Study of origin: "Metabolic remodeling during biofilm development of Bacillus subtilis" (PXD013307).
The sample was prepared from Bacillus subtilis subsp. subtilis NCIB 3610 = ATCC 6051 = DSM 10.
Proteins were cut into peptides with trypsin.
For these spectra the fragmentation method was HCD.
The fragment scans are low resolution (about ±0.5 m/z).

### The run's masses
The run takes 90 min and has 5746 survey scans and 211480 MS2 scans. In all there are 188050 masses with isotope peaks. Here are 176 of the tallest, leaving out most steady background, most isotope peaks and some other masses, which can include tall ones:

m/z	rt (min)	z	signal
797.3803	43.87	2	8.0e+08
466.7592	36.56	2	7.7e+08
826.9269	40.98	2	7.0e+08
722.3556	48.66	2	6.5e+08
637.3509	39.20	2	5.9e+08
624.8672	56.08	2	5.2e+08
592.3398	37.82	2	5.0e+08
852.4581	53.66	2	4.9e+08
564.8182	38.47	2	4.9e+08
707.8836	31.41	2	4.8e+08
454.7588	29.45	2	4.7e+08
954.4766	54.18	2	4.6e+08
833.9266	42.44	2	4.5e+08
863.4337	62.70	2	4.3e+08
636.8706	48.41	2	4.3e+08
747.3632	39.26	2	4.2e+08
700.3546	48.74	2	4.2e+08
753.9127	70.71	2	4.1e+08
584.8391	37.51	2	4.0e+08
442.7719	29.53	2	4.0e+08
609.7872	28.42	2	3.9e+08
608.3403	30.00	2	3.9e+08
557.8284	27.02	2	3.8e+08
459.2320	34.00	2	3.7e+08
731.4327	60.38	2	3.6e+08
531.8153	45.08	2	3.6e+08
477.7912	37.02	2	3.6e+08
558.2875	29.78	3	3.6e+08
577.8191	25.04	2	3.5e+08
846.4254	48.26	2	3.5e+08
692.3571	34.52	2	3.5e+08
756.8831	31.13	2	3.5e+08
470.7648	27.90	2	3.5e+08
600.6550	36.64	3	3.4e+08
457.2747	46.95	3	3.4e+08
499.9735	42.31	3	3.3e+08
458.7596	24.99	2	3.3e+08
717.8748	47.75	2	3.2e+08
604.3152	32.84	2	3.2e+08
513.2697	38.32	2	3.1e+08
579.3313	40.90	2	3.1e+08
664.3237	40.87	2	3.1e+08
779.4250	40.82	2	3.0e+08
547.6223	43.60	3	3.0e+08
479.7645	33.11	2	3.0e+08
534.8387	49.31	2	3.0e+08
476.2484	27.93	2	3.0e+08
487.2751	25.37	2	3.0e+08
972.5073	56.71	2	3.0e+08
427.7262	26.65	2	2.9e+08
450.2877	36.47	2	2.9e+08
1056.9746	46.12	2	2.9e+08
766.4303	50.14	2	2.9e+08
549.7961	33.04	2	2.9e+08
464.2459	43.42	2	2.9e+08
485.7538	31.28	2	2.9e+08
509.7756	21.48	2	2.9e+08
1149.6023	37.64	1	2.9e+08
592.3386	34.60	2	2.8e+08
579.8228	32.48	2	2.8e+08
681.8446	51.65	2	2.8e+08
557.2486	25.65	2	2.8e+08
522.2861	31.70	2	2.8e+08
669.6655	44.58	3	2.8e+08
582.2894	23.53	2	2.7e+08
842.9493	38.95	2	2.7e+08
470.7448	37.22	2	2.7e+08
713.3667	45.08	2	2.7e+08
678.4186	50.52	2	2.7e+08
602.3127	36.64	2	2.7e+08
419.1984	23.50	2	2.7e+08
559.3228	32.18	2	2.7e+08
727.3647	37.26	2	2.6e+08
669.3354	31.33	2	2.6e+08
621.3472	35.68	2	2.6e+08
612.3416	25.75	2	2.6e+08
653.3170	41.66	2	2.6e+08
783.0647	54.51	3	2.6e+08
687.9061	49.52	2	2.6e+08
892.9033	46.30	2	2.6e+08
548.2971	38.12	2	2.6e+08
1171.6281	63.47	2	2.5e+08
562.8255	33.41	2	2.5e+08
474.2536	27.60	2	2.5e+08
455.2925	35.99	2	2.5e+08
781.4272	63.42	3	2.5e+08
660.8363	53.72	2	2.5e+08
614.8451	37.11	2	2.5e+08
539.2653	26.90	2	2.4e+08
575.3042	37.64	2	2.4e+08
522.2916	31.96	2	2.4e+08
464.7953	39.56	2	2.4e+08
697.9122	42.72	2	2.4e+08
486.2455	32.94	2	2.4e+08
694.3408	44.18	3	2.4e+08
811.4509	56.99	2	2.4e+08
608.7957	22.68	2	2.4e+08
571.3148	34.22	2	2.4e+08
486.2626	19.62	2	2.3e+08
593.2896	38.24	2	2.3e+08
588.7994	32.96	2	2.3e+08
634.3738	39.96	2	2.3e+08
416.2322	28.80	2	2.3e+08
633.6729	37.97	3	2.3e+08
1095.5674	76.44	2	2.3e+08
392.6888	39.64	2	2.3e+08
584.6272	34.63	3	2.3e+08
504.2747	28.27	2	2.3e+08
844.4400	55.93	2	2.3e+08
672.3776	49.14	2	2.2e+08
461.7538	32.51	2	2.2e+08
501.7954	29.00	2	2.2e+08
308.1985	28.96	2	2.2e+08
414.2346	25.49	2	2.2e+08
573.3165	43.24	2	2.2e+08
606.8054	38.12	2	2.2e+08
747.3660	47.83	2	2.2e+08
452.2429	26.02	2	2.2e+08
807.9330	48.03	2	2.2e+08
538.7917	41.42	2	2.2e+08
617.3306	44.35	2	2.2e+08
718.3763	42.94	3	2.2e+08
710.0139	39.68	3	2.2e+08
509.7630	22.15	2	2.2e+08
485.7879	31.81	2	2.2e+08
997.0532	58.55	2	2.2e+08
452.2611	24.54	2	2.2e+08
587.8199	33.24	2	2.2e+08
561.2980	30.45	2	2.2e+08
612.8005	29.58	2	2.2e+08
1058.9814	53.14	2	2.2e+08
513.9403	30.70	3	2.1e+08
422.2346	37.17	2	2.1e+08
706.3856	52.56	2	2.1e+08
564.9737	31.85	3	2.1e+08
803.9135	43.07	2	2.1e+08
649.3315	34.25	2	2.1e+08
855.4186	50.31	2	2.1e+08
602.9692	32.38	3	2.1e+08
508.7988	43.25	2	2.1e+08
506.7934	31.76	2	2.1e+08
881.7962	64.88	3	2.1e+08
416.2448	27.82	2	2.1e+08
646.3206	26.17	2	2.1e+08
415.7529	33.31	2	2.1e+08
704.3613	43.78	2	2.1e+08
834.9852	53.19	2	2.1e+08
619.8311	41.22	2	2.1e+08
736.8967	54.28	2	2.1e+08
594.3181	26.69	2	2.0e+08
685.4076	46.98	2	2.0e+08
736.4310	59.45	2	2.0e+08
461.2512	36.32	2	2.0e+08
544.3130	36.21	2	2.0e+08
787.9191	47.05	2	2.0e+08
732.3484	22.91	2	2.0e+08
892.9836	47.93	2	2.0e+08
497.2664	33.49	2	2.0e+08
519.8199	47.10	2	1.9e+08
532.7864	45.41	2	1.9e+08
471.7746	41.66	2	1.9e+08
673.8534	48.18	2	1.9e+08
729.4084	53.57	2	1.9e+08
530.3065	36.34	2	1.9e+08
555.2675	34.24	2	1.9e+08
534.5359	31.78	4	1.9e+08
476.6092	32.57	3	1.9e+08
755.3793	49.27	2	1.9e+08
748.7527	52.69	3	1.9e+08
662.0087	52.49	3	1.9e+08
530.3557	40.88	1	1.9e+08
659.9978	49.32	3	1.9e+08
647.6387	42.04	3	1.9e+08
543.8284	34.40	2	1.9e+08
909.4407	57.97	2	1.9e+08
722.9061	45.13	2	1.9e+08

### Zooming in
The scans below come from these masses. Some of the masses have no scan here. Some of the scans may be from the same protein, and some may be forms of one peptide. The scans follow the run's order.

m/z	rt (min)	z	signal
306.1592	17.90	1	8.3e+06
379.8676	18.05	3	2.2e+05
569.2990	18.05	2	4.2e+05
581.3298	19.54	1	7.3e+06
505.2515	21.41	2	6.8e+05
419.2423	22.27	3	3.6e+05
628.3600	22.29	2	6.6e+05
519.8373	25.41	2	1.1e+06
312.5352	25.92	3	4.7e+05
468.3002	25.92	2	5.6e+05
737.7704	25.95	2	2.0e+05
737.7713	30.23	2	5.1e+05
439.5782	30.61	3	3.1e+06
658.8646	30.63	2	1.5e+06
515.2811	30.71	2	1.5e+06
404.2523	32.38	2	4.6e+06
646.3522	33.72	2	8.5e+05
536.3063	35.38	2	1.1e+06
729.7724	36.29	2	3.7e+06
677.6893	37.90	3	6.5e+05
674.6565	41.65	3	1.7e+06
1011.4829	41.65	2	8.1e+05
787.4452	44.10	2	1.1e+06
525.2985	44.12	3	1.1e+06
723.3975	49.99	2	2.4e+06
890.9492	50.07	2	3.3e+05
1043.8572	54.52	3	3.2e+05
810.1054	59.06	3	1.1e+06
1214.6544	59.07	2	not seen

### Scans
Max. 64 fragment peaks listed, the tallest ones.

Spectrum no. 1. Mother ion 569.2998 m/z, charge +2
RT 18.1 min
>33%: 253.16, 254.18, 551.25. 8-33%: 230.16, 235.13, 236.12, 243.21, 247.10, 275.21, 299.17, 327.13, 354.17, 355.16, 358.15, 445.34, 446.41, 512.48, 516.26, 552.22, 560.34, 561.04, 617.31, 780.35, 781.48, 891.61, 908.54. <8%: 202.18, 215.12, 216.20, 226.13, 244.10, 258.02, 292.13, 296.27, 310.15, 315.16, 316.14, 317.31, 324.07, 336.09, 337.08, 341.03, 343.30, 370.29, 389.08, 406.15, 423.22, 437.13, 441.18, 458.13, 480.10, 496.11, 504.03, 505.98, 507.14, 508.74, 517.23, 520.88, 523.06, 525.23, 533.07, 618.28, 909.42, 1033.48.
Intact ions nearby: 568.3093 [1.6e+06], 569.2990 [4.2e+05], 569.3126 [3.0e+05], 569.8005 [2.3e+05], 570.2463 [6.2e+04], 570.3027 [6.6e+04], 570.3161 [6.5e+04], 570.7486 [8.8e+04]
Peak identities: y(2) = 275.21, y(4) = 445.34, y(5) = 516.26, y(6) = 617.31, y(7) = 780.35, y(8) = 908.54, y(9)^2 = 512.48, b(2) = 230.16, b(3) = 358.15, y(3)-H2O = 370.29, b(3)-NH3 = 341.03, a(2) = 202.18, precursor-H2O^2 = 560.34, y(6)+i = 618.28, y(7)+i = 781.48, y(8)+i = 909.42
Matches:
- NDQYTAGIKK, probability 99%
From: Uncharacterized UDP-glucosyltransferase YdhE (ydhE, O05496)

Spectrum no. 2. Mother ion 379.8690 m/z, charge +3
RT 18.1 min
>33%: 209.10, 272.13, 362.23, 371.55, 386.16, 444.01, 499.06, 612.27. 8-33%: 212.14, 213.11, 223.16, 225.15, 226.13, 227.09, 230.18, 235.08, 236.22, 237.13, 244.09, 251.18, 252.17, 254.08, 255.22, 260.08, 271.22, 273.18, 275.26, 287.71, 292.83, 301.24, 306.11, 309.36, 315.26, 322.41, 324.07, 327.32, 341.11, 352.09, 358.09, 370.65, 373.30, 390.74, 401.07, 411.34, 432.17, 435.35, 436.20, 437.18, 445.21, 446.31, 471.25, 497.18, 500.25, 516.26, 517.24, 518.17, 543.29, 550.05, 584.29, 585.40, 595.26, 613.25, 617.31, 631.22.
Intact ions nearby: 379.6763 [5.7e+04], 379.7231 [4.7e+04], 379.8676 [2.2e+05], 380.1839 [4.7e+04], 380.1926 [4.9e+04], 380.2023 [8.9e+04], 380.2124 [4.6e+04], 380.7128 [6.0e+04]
The same neutral mass as scan 1, in a different charge state and at about the same time. Shared peaks include that scan's b(3), y(2), y(5) and y(6).
Peak identities: y(2) = 275.26, y(5) = 516.26, y(6) = 617.31, y(6)^2 = 309.36, y(7)^2 = 390.74, b(3) = 358.09, b(8)^2 = 432.17
Matches:
- NDQYTAGIKK, probability 99%
From: Uncharacterized UDP-glucosyltransferase YdhE (ydhE, O05496)

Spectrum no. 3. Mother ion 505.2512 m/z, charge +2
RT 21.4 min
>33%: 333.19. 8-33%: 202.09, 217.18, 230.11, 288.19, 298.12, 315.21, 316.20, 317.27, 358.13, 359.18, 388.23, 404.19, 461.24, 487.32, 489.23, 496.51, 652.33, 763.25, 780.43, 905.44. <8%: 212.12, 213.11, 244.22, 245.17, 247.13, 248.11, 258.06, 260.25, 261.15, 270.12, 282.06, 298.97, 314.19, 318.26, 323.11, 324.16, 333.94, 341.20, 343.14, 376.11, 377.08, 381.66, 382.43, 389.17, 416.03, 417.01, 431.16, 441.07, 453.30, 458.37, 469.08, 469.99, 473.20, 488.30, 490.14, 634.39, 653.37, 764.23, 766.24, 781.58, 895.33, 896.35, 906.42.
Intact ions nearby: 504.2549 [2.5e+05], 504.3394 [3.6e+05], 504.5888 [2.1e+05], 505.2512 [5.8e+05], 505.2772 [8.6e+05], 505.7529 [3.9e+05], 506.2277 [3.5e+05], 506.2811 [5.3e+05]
Compared with scan 1, this peptide measures about 128.10 Da lighter. The peaks in common include scan 1's b(2) and b(3). Moved by the same mass: scan 1's y(4) to 317.27 (y(3) here), y(5) to 388.23 (y(4) here), y(6) to 489.23 (y(5) here), y(7) to 652.33 (y(6) here), y(8) to 780.43 (y(7) here).
Peak identities: y(2) = 260.25, y(3) = 317.27, y(4) = 388.23, y(5) = 489.23, y(6) = 652.33, y(7) = 780.43, b(2) = 230.11, b(3) = 358.13, y(6)-H2O = 634.39, b(2)-H2O = 212.12, b(2)-NH3 = 213.11, b(3)-NH3 = 341.20, a(2) = 202.09, precursor-H2O^2 = 496.51, y(4)+i = 389.17, y(5)+i = 490.14, y(6)+i = 653.37, y(7)+i = 781.58
Matches:
- NDQYTAGIK, probability 99%
From: Uncharacterized UDP-glucosyltransferase YdhE (ydhE, O05496)

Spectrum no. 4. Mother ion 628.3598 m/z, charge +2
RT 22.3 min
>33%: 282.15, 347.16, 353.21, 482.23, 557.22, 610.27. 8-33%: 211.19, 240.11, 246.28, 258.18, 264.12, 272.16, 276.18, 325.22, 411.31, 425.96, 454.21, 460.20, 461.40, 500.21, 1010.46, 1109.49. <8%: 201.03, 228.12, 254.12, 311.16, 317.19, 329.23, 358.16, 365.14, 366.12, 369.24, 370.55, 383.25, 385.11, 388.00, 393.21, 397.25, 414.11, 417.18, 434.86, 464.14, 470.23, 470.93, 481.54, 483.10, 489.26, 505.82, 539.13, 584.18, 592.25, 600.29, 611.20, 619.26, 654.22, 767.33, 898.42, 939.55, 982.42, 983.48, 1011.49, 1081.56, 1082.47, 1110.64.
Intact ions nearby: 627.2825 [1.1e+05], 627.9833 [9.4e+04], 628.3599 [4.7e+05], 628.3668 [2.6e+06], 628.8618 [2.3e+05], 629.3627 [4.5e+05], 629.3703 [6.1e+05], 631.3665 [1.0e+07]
Peak identities: y(2) = 246.28, y(3) = 317.19, y(5) = 489.26, y(9) = 898.42, b(3) = 358.16, b(6) = 654.22, b(7) = 767.33, b(9) = 939.55, b(10) = 1010.46, b(11) = 1109.49, y(2)-H2O = 228.12, a(11) = 1081.56, b(10)+i = 1011.49, b(11)+i = 1110.64
Matches:
- SNRPAQLTAAVK, probability 90%
From: Uncharacterized protein YwpF (ywpF, P94588)

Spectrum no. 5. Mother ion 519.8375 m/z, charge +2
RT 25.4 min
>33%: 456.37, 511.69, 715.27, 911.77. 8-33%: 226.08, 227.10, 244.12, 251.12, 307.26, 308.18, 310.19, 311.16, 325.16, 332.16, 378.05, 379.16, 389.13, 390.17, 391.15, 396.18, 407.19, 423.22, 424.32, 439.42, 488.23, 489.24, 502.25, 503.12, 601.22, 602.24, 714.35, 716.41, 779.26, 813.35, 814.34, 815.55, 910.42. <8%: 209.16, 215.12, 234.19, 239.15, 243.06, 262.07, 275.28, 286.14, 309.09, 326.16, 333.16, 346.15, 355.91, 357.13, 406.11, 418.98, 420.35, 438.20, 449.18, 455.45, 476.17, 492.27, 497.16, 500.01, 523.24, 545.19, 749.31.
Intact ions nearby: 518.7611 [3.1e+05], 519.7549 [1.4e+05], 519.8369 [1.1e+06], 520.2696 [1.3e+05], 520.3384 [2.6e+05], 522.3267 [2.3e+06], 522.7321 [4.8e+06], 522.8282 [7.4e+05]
Peak identities: y(4) = 332.16, y(5) = 389.13, y(6) = 488.23, y(7) = 601.22, y(8) = 714.35, y(9) = 813.35, y(9)^2 = 407.19, y(10) = 910.42, b(2) = 226.08, b(3) = 325.16, b(4) = 438.20, b(2)-NH3 = 209.16, b(3)-NH3 = 308.18, b(4)-H2O = 420.35, precursor-NH3^2 = 511.69
Matches:
- KPVILVGGGAK, probability 99%
From: 3D-(3,5/4)-trihydroxycyclohexane-1,2-dione hydrolase (iolD, P42415)

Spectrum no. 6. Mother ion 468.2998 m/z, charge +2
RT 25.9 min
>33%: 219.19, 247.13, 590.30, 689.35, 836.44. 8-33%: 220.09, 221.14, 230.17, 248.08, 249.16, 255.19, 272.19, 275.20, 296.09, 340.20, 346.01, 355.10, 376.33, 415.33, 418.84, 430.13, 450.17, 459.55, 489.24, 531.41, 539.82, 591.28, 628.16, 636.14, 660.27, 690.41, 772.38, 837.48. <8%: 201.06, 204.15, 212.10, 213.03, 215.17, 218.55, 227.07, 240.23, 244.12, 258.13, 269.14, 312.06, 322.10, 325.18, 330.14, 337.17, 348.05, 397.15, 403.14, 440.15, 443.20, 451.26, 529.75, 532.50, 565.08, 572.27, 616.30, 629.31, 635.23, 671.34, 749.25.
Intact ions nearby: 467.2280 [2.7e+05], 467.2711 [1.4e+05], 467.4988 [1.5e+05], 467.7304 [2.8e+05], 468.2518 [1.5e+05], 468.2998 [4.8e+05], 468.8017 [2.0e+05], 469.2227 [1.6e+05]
Peak identities: y(2) = 275.20, y(4) = 489.24, y(5) = 590.30, y(6) = 689.35, y(7) = 836.44, y(7)^2 = 418.84, b(2) = 247.13, b(3) = 346.01, y(2)-NH3 = 258.13, y(5)-H2O = 572.27, y(6)-H2O = 671.34, b(7)-NH3 = 772.38, a(2) = 219.19, y(5)+i = 591.28, y(6)+i = 690.41, y(7)+i = 837.48
Matches:
- VFVTITKK, probability 99%
From: Uncharacterized protein YwpF (ywpF, P94588)

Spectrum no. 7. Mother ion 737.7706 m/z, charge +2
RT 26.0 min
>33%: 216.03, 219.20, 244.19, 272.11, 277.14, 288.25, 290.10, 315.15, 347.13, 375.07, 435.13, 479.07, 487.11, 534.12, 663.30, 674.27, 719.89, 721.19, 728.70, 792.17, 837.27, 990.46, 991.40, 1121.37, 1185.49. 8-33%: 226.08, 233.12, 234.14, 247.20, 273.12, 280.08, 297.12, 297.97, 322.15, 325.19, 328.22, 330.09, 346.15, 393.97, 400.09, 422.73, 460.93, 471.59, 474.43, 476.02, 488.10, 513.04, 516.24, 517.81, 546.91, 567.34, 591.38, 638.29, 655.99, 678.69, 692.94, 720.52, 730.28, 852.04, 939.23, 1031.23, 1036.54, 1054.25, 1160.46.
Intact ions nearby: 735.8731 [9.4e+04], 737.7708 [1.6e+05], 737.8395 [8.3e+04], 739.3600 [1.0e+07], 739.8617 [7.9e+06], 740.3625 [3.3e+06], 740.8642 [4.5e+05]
Peak identities: y(3) = 435.13, y(4) = 534.12, y(5) = 663.30, y(6) = 792.17, y(7) = 939.23, y(8) = 1054.25, y(9) = 1185.49, b(2) = 290.10, y(4)-H2O = 516.24, b(2)-H2O = 272.11, precursor-H2O^2 = 728.70
Matches:
- EC(+57.02)MDM(+15.99)EEVMER, probability 99%
From: Uncharacterized UDP-glucosyltransferase YdhE (ydhE, O05496)

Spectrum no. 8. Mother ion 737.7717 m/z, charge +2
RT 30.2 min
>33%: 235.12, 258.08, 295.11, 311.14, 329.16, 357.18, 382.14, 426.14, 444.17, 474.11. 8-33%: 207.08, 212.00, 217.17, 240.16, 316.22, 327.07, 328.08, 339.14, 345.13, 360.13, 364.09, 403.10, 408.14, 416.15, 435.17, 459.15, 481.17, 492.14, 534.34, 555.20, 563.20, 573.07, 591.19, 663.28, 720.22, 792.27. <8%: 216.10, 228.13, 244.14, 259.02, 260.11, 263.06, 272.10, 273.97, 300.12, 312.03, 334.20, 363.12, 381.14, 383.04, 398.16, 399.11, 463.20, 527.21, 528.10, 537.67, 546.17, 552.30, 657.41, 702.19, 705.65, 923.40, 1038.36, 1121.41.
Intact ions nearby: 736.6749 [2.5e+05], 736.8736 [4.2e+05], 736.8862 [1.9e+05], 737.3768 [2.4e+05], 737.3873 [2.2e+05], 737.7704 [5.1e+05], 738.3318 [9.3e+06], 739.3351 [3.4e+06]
Same precursor as scan 7, but 4 min later. The peaks in common include that scan's y(3), y(4), y(5) and y(6).
Peak identities: y(3) = 435.17, y(4) = 534.34, y(5) = 663.28, y(6) = 792.27, b(2)-H2O = 272.10, b(3)-H2O = 403.10, b(7)-H2O = 923.40
Matches:
- EC(+57.02)MDM(+15.99)EEVMER, probability 50%
- EC(+57.02)M(+15.99)DMEEVMER, probability 40%
From: Uncharacterized UDP-glucosyltransferase YdhE (ydhE, O05496)

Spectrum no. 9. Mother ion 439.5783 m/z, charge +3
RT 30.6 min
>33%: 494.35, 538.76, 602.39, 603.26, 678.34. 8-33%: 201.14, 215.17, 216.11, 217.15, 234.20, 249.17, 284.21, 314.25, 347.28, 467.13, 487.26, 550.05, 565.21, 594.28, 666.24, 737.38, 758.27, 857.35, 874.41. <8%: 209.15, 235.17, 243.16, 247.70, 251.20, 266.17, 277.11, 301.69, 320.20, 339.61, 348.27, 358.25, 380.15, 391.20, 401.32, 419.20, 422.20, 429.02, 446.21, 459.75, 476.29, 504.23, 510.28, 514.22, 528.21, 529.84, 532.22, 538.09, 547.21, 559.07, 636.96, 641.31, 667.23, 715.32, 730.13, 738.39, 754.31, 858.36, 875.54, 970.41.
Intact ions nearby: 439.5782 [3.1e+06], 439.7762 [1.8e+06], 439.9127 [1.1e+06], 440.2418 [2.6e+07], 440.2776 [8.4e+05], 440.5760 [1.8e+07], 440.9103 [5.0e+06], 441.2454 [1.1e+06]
Peak identities: y(2) = 234.20, y(3) = 347.28, y(4) = 446.21, y(6) = 666.24, y(7) = 737.38, y(8) = 874.41, y(9)^2 = 494.35, y(11)^2 = 602.39, b(2) = 201.14, b(9) = 970.41, y(2)-NH3 = 217.15, y(8)-NH3 = 857.35, y(10)-H2O^2 = 550.05, y(6)+i = 667.23, y(7)+i = 738.39, y(8)-NH3+i = 858.36, y(8)+i = 875.54
Matches:
- LSELHAGYVISK, probability 99%
From: Uncharacterized UDP-glucosyltransferase YdhE (ydhE, O05496)

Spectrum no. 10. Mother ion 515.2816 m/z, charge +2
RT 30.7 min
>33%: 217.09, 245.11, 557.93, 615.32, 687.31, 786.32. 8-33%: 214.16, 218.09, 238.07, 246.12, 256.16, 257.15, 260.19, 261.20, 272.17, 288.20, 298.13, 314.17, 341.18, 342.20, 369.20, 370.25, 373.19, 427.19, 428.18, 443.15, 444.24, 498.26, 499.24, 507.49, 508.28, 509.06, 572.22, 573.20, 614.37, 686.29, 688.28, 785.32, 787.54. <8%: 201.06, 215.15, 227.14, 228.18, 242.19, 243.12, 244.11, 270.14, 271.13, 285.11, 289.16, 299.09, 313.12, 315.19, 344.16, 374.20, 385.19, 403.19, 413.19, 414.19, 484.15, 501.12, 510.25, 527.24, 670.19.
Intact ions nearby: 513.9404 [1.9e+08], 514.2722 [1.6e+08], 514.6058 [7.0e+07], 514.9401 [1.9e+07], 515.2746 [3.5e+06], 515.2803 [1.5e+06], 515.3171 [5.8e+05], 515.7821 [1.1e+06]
Peak identities: y(2) = 260.19, y(3) = 373.19, y(5) = 572.22, y(6) = 686.29, y(7) = 785.32, b(2) = 245.11, b(3) = 344.16, y(2)-H2O = 242.19, y(2)-NH3 = 243.12, b(2)-H2O = 227.14, a(2) = 217.09
Matches:
- DEVNAQILK, probability 99%
From: Uncharacterized UDP-glucosyltransferase YdhE (ydhE, O05496)

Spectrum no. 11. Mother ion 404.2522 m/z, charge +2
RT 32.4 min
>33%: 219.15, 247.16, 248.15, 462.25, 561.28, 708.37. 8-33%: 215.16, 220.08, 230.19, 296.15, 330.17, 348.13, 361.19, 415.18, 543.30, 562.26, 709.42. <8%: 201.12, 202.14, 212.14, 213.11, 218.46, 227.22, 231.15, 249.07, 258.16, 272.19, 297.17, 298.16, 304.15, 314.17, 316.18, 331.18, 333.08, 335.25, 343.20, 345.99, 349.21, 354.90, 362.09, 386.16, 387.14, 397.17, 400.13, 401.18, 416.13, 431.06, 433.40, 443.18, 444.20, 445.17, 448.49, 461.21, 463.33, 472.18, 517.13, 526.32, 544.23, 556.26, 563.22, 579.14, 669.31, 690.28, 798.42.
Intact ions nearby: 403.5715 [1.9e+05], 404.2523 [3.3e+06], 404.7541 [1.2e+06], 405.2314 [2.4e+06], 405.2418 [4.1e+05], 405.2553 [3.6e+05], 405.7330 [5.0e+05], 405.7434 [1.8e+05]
Against scan 6, this peptide measures about 128.10 Da lighter. Recurring here: that scan's b(2). Shifted by that mass: scan 6's y(4) to 361.19 (y(3) here), y(5) to 462.25 (y(4) here), y(6) to 561.28 (y(5) here), y(7) to 708.37 (y(6) here).
Peak identities: y(2) = 248.15, y(3) = 361.19, y(4) = 462.25, y(5) = 561.28, y(6) = 708.37, b(2) = 247.16, y(2)-H2O = 230.19, y(5)-H2O = 543.30, y(6)-H2O = 690.28, a(2) = 219.15, y(3)+i = 362.09, y(4)+i = 463.33, y(5)+i = 562.26, y(6)+i = 709.42
Matches:
- VFVTITK, probability 99%
From: Uncharacterized protein YwpF (ywpF, P94588)

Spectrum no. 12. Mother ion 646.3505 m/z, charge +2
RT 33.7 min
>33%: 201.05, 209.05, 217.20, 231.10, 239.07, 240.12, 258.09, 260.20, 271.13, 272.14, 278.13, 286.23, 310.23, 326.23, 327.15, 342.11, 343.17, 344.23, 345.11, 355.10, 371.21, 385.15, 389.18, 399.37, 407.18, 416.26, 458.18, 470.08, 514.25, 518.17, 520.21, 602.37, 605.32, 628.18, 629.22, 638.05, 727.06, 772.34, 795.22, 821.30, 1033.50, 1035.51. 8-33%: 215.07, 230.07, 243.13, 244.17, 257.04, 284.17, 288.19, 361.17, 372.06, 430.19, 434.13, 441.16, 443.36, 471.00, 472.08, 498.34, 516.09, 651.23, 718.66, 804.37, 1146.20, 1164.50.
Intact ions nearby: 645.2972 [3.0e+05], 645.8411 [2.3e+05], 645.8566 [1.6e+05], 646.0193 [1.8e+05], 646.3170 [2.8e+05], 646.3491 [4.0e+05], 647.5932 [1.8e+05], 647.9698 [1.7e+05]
Peak identities: y(2) = 278.13, y(3) = 407.18, y(4) = 520.21, y(7) = 821.30, y(9) = 1035.51, b(2) = 257.04, b(7) = 772.34, y(2)-H2O = 260.20, y(7)-NH3 = 804.37, b(2)-H2O = 239.07, b(2)-NH3 = 240.12, b(3)-NH3 = 355.10, a(3) = 344.23, a(4) or b(8)^2 = 443.36
Matches:
- KQDVSTLIEMK, probability 99%
From: 3D-(3,5/4)-trihydroxycyclohexane-1,2-dione hydrolase (iolD, P42415)

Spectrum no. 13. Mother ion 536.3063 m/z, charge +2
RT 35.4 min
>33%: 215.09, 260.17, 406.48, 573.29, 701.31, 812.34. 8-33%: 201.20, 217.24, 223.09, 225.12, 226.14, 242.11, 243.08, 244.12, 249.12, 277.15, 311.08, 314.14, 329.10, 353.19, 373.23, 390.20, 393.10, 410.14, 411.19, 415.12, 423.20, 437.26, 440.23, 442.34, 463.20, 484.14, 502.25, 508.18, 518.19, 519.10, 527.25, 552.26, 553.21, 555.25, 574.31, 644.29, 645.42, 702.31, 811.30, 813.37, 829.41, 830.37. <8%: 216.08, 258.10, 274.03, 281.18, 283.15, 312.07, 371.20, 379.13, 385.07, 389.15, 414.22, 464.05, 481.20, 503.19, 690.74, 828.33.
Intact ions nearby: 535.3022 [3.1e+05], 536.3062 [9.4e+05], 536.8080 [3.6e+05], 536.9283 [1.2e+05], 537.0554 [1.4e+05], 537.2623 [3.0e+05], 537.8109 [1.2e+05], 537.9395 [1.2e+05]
Peak identities: y(2) = 260.17, y(3) = 373.23, y(4) = 502.25, y(5) = 573.29, y(6) = 644.29, y(7) = 701.31, y(8) = 829.41, b(2) = 243.08, b(3) = 371.20, b(8) = 812.34, y(2)-H2O = 242.11, y(5)-H2O = 555.25, b(2)-H2O = 225.12, b(3)-H2O = 353.19, b(4)-H2O = 410.14, b(5)-H2O = 481.20, b(6)-H2O = 552.26, b(6)-NH3 = 553.21, a(2) = 215.09, precursor-H2O^2 = 527.25, y(5)+i = 574.31, y(7)+i = 702.31, b(8)+i = 813.37, y(8)+i = 830.37
Matches:
- ELQGAAELIK, probability 99%
From: 3D-(3,5/4)-trihydroxycyclohexane-1,2-dione hydrolase (iolD, P42415)

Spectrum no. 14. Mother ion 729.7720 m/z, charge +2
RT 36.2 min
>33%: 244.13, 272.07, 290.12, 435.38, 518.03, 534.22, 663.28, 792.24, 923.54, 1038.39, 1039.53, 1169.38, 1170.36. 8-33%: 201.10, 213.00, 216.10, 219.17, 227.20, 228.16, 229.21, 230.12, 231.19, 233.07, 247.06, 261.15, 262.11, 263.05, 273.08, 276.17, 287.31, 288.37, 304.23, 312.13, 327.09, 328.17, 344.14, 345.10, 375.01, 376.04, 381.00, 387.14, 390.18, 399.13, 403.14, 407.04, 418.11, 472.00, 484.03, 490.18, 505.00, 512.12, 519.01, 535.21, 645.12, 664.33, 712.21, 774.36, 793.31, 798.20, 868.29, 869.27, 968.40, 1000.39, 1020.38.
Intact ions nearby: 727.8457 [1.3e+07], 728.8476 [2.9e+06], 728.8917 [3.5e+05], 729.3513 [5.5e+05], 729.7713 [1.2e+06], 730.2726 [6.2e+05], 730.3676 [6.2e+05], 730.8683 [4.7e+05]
Against scan 7, the neutral mass is about 16.00 Da lighter. Shared peaks include that scan's b(2), y(3), y(4), y(5) and y(6). Shifted by that mass: that scan's y(7) to 923.54, y(8) to 1038.39, y(9) to 1169.38.
Peak identities: y(2) = 304.23, y(3) = 435.38, y(4) = 534.22, y(5) = 663.28, y(6) = 792.24, y(7) = 923.54, y(8) = 1038.39, y(9) = 1169.38, b(2) = 290.12, y(3)-NH3 = 418.11, y(6)-H2O = 774.36, y(8)-H2O = 1020.38, b(2)-H2O = 272.07, b(3)-H2O = 403.14, b(4)-H2O = 518.03, b(4)-H2O+i = 519.01, y(4)+i = 535.21, y(5)+i = 664.33, y(6)+i = 793.31, y(8)+i = 1039.53, y(9)+i = 1170.36
Matches:
- EC(+57.02)MDMEEVMER, probability 99%
From: Uncharacterized UDP-glucosyltransferase YdhE (ydhE, O05496)

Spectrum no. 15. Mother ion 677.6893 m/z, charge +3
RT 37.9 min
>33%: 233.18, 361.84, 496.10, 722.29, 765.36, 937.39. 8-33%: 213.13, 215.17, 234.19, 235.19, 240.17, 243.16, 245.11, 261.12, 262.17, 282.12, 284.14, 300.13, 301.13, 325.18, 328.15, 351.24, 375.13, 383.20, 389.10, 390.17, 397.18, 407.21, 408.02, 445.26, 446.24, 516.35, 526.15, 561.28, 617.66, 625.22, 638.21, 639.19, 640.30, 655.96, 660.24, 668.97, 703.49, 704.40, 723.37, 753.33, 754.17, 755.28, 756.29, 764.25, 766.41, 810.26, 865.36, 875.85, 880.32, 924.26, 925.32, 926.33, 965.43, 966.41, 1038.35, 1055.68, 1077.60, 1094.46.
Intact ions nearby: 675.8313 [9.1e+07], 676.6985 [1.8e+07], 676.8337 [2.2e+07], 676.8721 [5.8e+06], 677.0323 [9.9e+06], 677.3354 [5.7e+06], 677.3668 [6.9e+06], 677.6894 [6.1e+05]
Peak identities: y(4) = 445.26, y(5) = 516.35, y(13)^2 = 753.33, y(15)^2 = 875.85, y(16)^2 = 925.32, b(3) = 282.12, b(4) = 397.18, b(5) = 526.15, b(6) = 625.22
Matches:
- (-17.03)-QAVDEVLRNDQYTAGIKK, probability 90%
From: Uncharacterized UDP-glucosyltransferase YdhE (ydhE, O05496)

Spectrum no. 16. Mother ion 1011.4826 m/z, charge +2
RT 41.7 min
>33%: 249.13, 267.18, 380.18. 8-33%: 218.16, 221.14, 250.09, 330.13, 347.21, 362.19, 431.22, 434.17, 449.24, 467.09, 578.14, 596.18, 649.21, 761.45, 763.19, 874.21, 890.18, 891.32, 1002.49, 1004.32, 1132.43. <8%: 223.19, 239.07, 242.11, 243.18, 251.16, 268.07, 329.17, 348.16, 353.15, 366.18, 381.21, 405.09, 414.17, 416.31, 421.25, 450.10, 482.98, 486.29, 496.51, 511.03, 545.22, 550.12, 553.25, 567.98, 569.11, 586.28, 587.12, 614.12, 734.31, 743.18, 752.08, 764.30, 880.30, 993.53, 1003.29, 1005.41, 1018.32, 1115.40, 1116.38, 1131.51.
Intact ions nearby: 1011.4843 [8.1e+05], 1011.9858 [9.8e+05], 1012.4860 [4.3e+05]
Peak identities: y(2) = 218.16, y(3) = 347.21, y(4) = 434.17, y(6) = 649.21, y(7) = 763.19, y(8) = 891.32, y(9) = 1004.32, y(10) = 1132.43, b(2) = 267.18, b(3) = 380.18, b(4) = 467.09, b(5) = 614.12, b(6) = 761.45, b(7) = 890.18, b(8) = 1018.32, b(9) = 1131.51, y(3)-H2O = 329.17, y(3)-NH3 = 330.13, y(5)-NH3 = 545.22, y(8)-NH3 = 874.21, y(10)-NH3 = 1115.40, b(2)-H2O = 249.13, b(3)-H2O = 362.19, b(4)-H2O = 449.24, b(5)-H2O = 596.18, b(6)-H2O = 743.18, a(2) = 239.07, a(5) = 586.28, precursor-H2O^2 = 1002.49, b(3)+i = 381.21, b(4)-H2O+i = 450.10, y(7)+i = 764.30, y(9)+i = 1005.41, y(10)-NH3+i = 1116.38
Matches:
- EHLSFFEQLQNSQSEAK, probability 99%
From: Uncharacterized protein YwpF (ywpF, P94588)

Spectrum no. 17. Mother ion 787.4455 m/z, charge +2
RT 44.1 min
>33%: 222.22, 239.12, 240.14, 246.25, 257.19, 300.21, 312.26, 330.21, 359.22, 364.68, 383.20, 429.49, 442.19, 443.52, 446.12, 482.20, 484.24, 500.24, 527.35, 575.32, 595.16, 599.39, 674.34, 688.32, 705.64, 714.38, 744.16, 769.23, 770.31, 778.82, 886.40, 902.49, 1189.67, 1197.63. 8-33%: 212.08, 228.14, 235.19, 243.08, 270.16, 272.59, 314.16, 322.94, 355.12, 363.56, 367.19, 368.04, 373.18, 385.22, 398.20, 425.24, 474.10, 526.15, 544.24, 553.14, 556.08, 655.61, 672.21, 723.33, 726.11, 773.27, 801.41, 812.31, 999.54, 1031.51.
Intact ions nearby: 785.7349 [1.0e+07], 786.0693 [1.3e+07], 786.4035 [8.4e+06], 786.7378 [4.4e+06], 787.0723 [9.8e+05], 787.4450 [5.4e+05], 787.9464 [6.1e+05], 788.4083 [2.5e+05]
Peak identities: y(2) = 246.25, y(3) = 359.22, y(4) = 446.12, y(5) = 575.32, y(6) = 688.32, y(7) = 801.41, y(8) = 902.49, y(9) = 1031.51, y(11) = 1189.67, y(13)^2 = 723.33, b(2) = 257.19, b(3) = 385.22, b(4) = 442.19, b(6) = 672.21, b(7) = 773.27, b(8) = 886.40, b(9) = 999.54, y(2)-H2O = 228.14, b(2)-H2O = 239.12, b(3)-H2O = 367.19, b(4)-NH3 = 425.24, b(5)-NH3 = 526.15
Matches:
- KQQGTETILESLVK, probability 99%
From: Uncharacterized protein YwpF (ywpF, P94588)

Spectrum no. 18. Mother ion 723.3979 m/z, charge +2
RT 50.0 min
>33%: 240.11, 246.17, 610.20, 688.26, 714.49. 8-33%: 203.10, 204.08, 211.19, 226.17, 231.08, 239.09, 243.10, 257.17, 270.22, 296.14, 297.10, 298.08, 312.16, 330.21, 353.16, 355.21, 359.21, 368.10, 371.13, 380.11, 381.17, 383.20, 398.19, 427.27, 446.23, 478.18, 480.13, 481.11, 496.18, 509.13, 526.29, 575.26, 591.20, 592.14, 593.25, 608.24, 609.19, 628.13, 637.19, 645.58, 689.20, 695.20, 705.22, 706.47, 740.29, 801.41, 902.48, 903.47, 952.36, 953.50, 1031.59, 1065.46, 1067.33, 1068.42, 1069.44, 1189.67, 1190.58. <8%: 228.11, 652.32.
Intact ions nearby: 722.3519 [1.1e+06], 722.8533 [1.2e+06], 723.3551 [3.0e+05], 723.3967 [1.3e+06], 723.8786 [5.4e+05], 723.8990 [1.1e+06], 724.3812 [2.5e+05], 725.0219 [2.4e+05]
Relative to scan 17, this peptide measures about 128.10 Da lighter. Recurring here: that scan's y(3), y(4), y(5), y(6), y(7), y(8), y(9) and y(11). Moved by the same mass: that scan's b(3) to 257.17 (b(2) here).
Peak identities: y(2) = 246.17, y(3) = 359.21, y(4) = 446.23, y(5) = 575.26, y(6) = 688.26, y(7) = 801.41, y(8) = 902.48, y(9) = 1031.59, y(11) = 1189.67, b(2) = 257.17, y(2)-H2O = 228.11, b(2)-H2O = 239.09, b(2)-NH3 = 240.11, b(3)-H2O = 296.14, b(3)-NH3 = 297.10, b(4)-NH3 = 398.19, b(5)-H2O = 526.29, b(6)-NH3 = 628.13, b(7)-H2O = 740.29, precursor-H2O^2 = 714.49, y(6)+i = 689.20, y(8)+i = 903.47, y(11)+i = 1190.58
Matches:
- QQGTETILESLVK, probability 99%
From: Uncharacterized protein YwpF (ywpF, P94588)

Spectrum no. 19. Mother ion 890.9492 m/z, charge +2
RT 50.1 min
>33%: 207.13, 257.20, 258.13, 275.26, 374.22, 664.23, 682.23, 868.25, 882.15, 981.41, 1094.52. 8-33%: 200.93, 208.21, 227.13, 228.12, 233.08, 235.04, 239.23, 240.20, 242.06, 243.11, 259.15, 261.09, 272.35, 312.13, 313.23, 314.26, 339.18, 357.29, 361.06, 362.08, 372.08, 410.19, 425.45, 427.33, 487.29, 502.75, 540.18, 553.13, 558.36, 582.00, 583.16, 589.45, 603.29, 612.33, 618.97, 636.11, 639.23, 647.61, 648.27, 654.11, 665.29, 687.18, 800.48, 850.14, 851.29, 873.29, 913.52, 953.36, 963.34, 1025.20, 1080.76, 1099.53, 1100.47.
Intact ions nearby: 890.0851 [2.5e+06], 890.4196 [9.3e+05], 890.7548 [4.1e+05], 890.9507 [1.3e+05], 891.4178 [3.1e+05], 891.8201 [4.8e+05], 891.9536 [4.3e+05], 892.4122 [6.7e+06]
Peak identities: y(2) = 275.26, y(3) = 374.22, y(4) = 487.29, y(5) = 558.36, y(7) = 800.48, y(8) = 913.52, y(9) = 1099.53, y(10)^2 = 618.97, b(6) = 682.23, b(7) = 868.25, b(8) = 981.41, b(9) = 1094.52, y(2)-H2O = 257.20, y(2)-NH3 = 258.13, b(2)-H2O = 227.13, b(6)-H2O = 664.23, b(8)-H2O = 963.34, a(8) = 953.36, precursor-H2O^2 = 882.15, y(9)+i = 1100.47
Matches:
- EDGENHWLIEALVQK, probability 99%
From: Uncharacterized protein YwpF (ywpF, P94588)

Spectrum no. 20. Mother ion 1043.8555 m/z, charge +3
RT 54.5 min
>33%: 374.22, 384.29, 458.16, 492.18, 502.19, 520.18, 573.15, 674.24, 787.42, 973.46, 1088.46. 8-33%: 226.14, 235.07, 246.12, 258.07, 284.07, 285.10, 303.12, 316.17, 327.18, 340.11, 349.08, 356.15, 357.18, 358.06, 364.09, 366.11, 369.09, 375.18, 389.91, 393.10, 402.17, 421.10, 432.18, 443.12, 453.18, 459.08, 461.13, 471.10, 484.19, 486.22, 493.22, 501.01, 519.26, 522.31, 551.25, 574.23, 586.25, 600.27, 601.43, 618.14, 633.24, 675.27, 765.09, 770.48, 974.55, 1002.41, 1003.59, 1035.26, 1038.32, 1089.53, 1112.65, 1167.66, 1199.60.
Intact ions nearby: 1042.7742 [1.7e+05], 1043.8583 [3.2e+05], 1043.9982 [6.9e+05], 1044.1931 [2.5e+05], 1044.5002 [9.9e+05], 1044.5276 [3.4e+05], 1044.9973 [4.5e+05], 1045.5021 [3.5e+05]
Peak identities: y(4) = 458.16, y(5) = 586.25, y(7) = 770.48, y(11)^2 = 601.43, y(20)^2 = 1112.65, b(2) = 226.14, b(4)-NH3 = 421.10, b(5)-NH3 = 520.18, b(6)-NH3 = 633.24, b(5)-H2O or b(9)^2 = 519.26
Matches:
- QPDPVLQQMEQEYSAAITTNDALKPVSR, probability 85%
From: 3D-(3,5/4)-trihydroxycyclohexane-1,2-dione hydrolase (iolD, P42415)

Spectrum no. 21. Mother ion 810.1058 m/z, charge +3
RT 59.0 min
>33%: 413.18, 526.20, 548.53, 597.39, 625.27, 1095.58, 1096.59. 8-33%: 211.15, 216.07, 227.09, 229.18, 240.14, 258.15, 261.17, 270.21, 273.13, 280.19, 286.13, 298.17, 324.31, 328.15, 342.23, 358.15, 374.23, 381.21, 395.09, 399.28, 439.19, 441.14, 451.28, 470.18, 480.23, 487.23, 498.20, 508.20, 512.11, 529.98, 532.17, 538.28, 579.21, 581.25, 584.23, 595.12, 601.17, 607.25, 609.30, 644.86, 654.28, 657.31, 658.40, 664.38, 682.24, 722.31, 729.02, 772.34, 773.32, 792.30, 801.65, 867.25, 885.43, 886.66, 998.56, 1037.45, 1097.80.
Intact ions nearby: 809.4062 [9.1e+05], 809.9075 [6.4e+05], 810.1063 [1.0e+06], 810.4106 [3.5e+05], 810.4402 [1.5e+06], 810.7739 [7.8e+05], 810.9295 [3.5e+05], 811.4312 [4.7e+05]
Peak identities: y(2) = 261.17, y(3) = 374.23, y(4) = 487.23, y(6) = 657.31, y(7) = 772.34, y(8) = 885.43, y(9) = 998.56, y(10) = 1095.58, y(10)^2 = 548.53, b(5) = 601.17, y(4)-NH3 = 470.18, y(7)+i = 773.32
Matches:
- VDKEEQSIEQFPLIDGLIINK, probability 99%
From: Uncharacterized protein YwpF (ywpF, P94588)

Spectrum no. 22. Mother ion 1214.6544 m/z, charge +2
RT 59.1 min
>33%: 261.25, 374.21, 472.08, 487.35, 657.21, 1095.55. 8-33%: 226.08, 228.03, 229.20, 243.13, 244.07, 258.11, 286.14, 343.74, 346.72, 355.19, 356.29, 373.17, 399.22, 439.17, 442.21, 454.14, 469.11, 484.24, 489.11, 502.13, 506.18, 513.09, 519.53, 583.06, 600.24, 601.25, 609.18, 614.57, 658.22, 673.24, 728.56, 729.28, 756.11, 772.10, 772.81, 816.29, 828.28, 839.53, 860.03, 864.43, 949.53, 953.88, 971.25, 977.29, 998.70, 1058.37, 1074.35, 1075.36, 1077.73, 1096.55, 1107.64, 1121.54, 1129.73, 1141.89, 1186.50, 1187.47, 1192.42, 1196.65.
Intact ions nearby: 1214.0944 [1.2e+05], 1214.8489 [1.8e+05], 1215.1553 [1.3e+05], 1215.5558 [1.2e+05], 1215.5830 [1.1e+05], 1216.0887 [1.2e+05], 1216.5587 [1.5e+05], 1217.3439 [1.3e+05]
The same neutral mass as scan 21, in a different charge state and at about the same time. Shared peaks include scan 21's b(5), y(2), y(3), y(4), y(6), y(9) and y(10).
Peak identities: y(2) = 261.25, y(3) = 374.21, y(4) = 487.35, y(5) = 600.24, y(6) = 657.21, y(9) = 998.70, y(10) = 1095.55, y(19)^2 = 1107.64, b(4) = 472.08, b(5) = 601.25, b(6) = 729.28, b(7) = 816.29, b(9) = 1058.37, b(10) = 1186.50, y(2)-H2O = 243.13, y(2)-NH3 = 244.07, b(4)-H2O = 454.14, y(7) or b(13)^2 = 772.10, y(6)+i = 658.22, y(10)+i = 1096.55, b(10)+i = 1187.47
Matches:
- VDKEEQSIEQFPLIDGLIINK, probability 99%
From: Uncharacterized protein YwpF (ywpF, P94588)

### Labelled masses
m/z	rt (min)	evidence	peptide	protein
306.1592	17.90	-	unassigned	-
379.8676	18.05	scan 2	NDQYTAGIKK	ydhE
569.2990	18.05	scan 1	NDQYTAGIKK	ydhE
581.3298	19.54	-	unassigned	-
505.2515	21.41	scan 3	NDQYTAGIK	ydhE
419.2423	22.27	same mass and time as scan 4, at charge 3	SNRPAQLTAAVK	ywpF
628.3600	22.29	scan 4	SNRPAQLTAAVK	ywpF
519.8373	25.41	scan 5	KPVILVGGGAK	iolD
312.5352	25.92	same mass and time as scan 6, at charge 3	VFVTITKK	ywpF
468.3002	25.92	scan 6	VFVTITKK	ywpF
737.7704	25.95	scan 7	EC(+57.02)MDM(+15.99)EEVMER	ydhE
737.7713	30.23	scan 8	EC(+57.02)MDM(+15.99)EEVMER (site uncertain)	ydhE
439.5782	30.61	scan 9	LSELHAGYVISK	ydhE
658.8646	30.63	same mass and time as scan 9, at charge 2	LSELHAGYVISK	ydhE
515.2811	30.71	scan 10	DEVNAQILK	ydhE
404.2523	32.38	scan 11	VFVTITK	ywpF
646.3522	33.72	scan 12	KQDVSTLIEMK	iolD
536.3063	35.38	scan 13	ELQGAAELIK	iolD
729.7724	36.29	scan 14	EC(+57.02)MDMEEVMER	ydhE
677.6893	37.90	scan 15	(-17.03)-QAVDEVLRNDQYTAGIKK	ydhE
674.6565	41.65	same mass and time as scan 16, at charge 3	EHLSFFEQLQNSQSEAK	ywpF
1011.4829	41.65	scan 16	EHLSFFEQLQNSQSEAK	ywpF
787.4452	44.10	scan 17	KQQGTETILESLVK	ywpF
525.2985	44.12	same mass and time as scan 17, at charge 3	KQQGTETILESLVK	ywpF
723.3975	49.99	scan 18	QQGTETILESLVK	ywpF
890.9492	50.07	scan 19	EDGENHWLIEALVQK	ywpF
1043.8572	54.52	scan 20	QPDPVLQQMEQEYSAAITTNDALKPVSR	iolD
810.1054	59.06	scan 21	VDKEEQSIEQFPLIDGLIINK	ywpF
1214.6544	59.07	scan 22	VDKEEQSIEQFPLIDGLIINK	ywpF

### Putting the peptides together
- Scans 1, 2, 3, 7, 8, 9, 10, 14 and 15: 6 peptides of Uncharacterized UDP-glucosyltransferase YdhE (ydhE, O05496). These scans cover residues 330-368 and 375-385 of its 395 residues.
- Scans 4, 6, 11, 16, 17, 18, 19, 21 and 22: 8 peptides of Uncharacterized protein YwpF (ywpF, P94588). These scans cover residues 14-86 and 107-120 of its 136 residues.
- Scans 5, 12, 13 and 20: 4 peptides of 3D-(3,5/4)-trihydroxycyclohexane-1,2-dione hydrolase (iolD, P42415). These scans cover residues 125-152, 219-228, 232-242 and 583-593 of its 637 residues.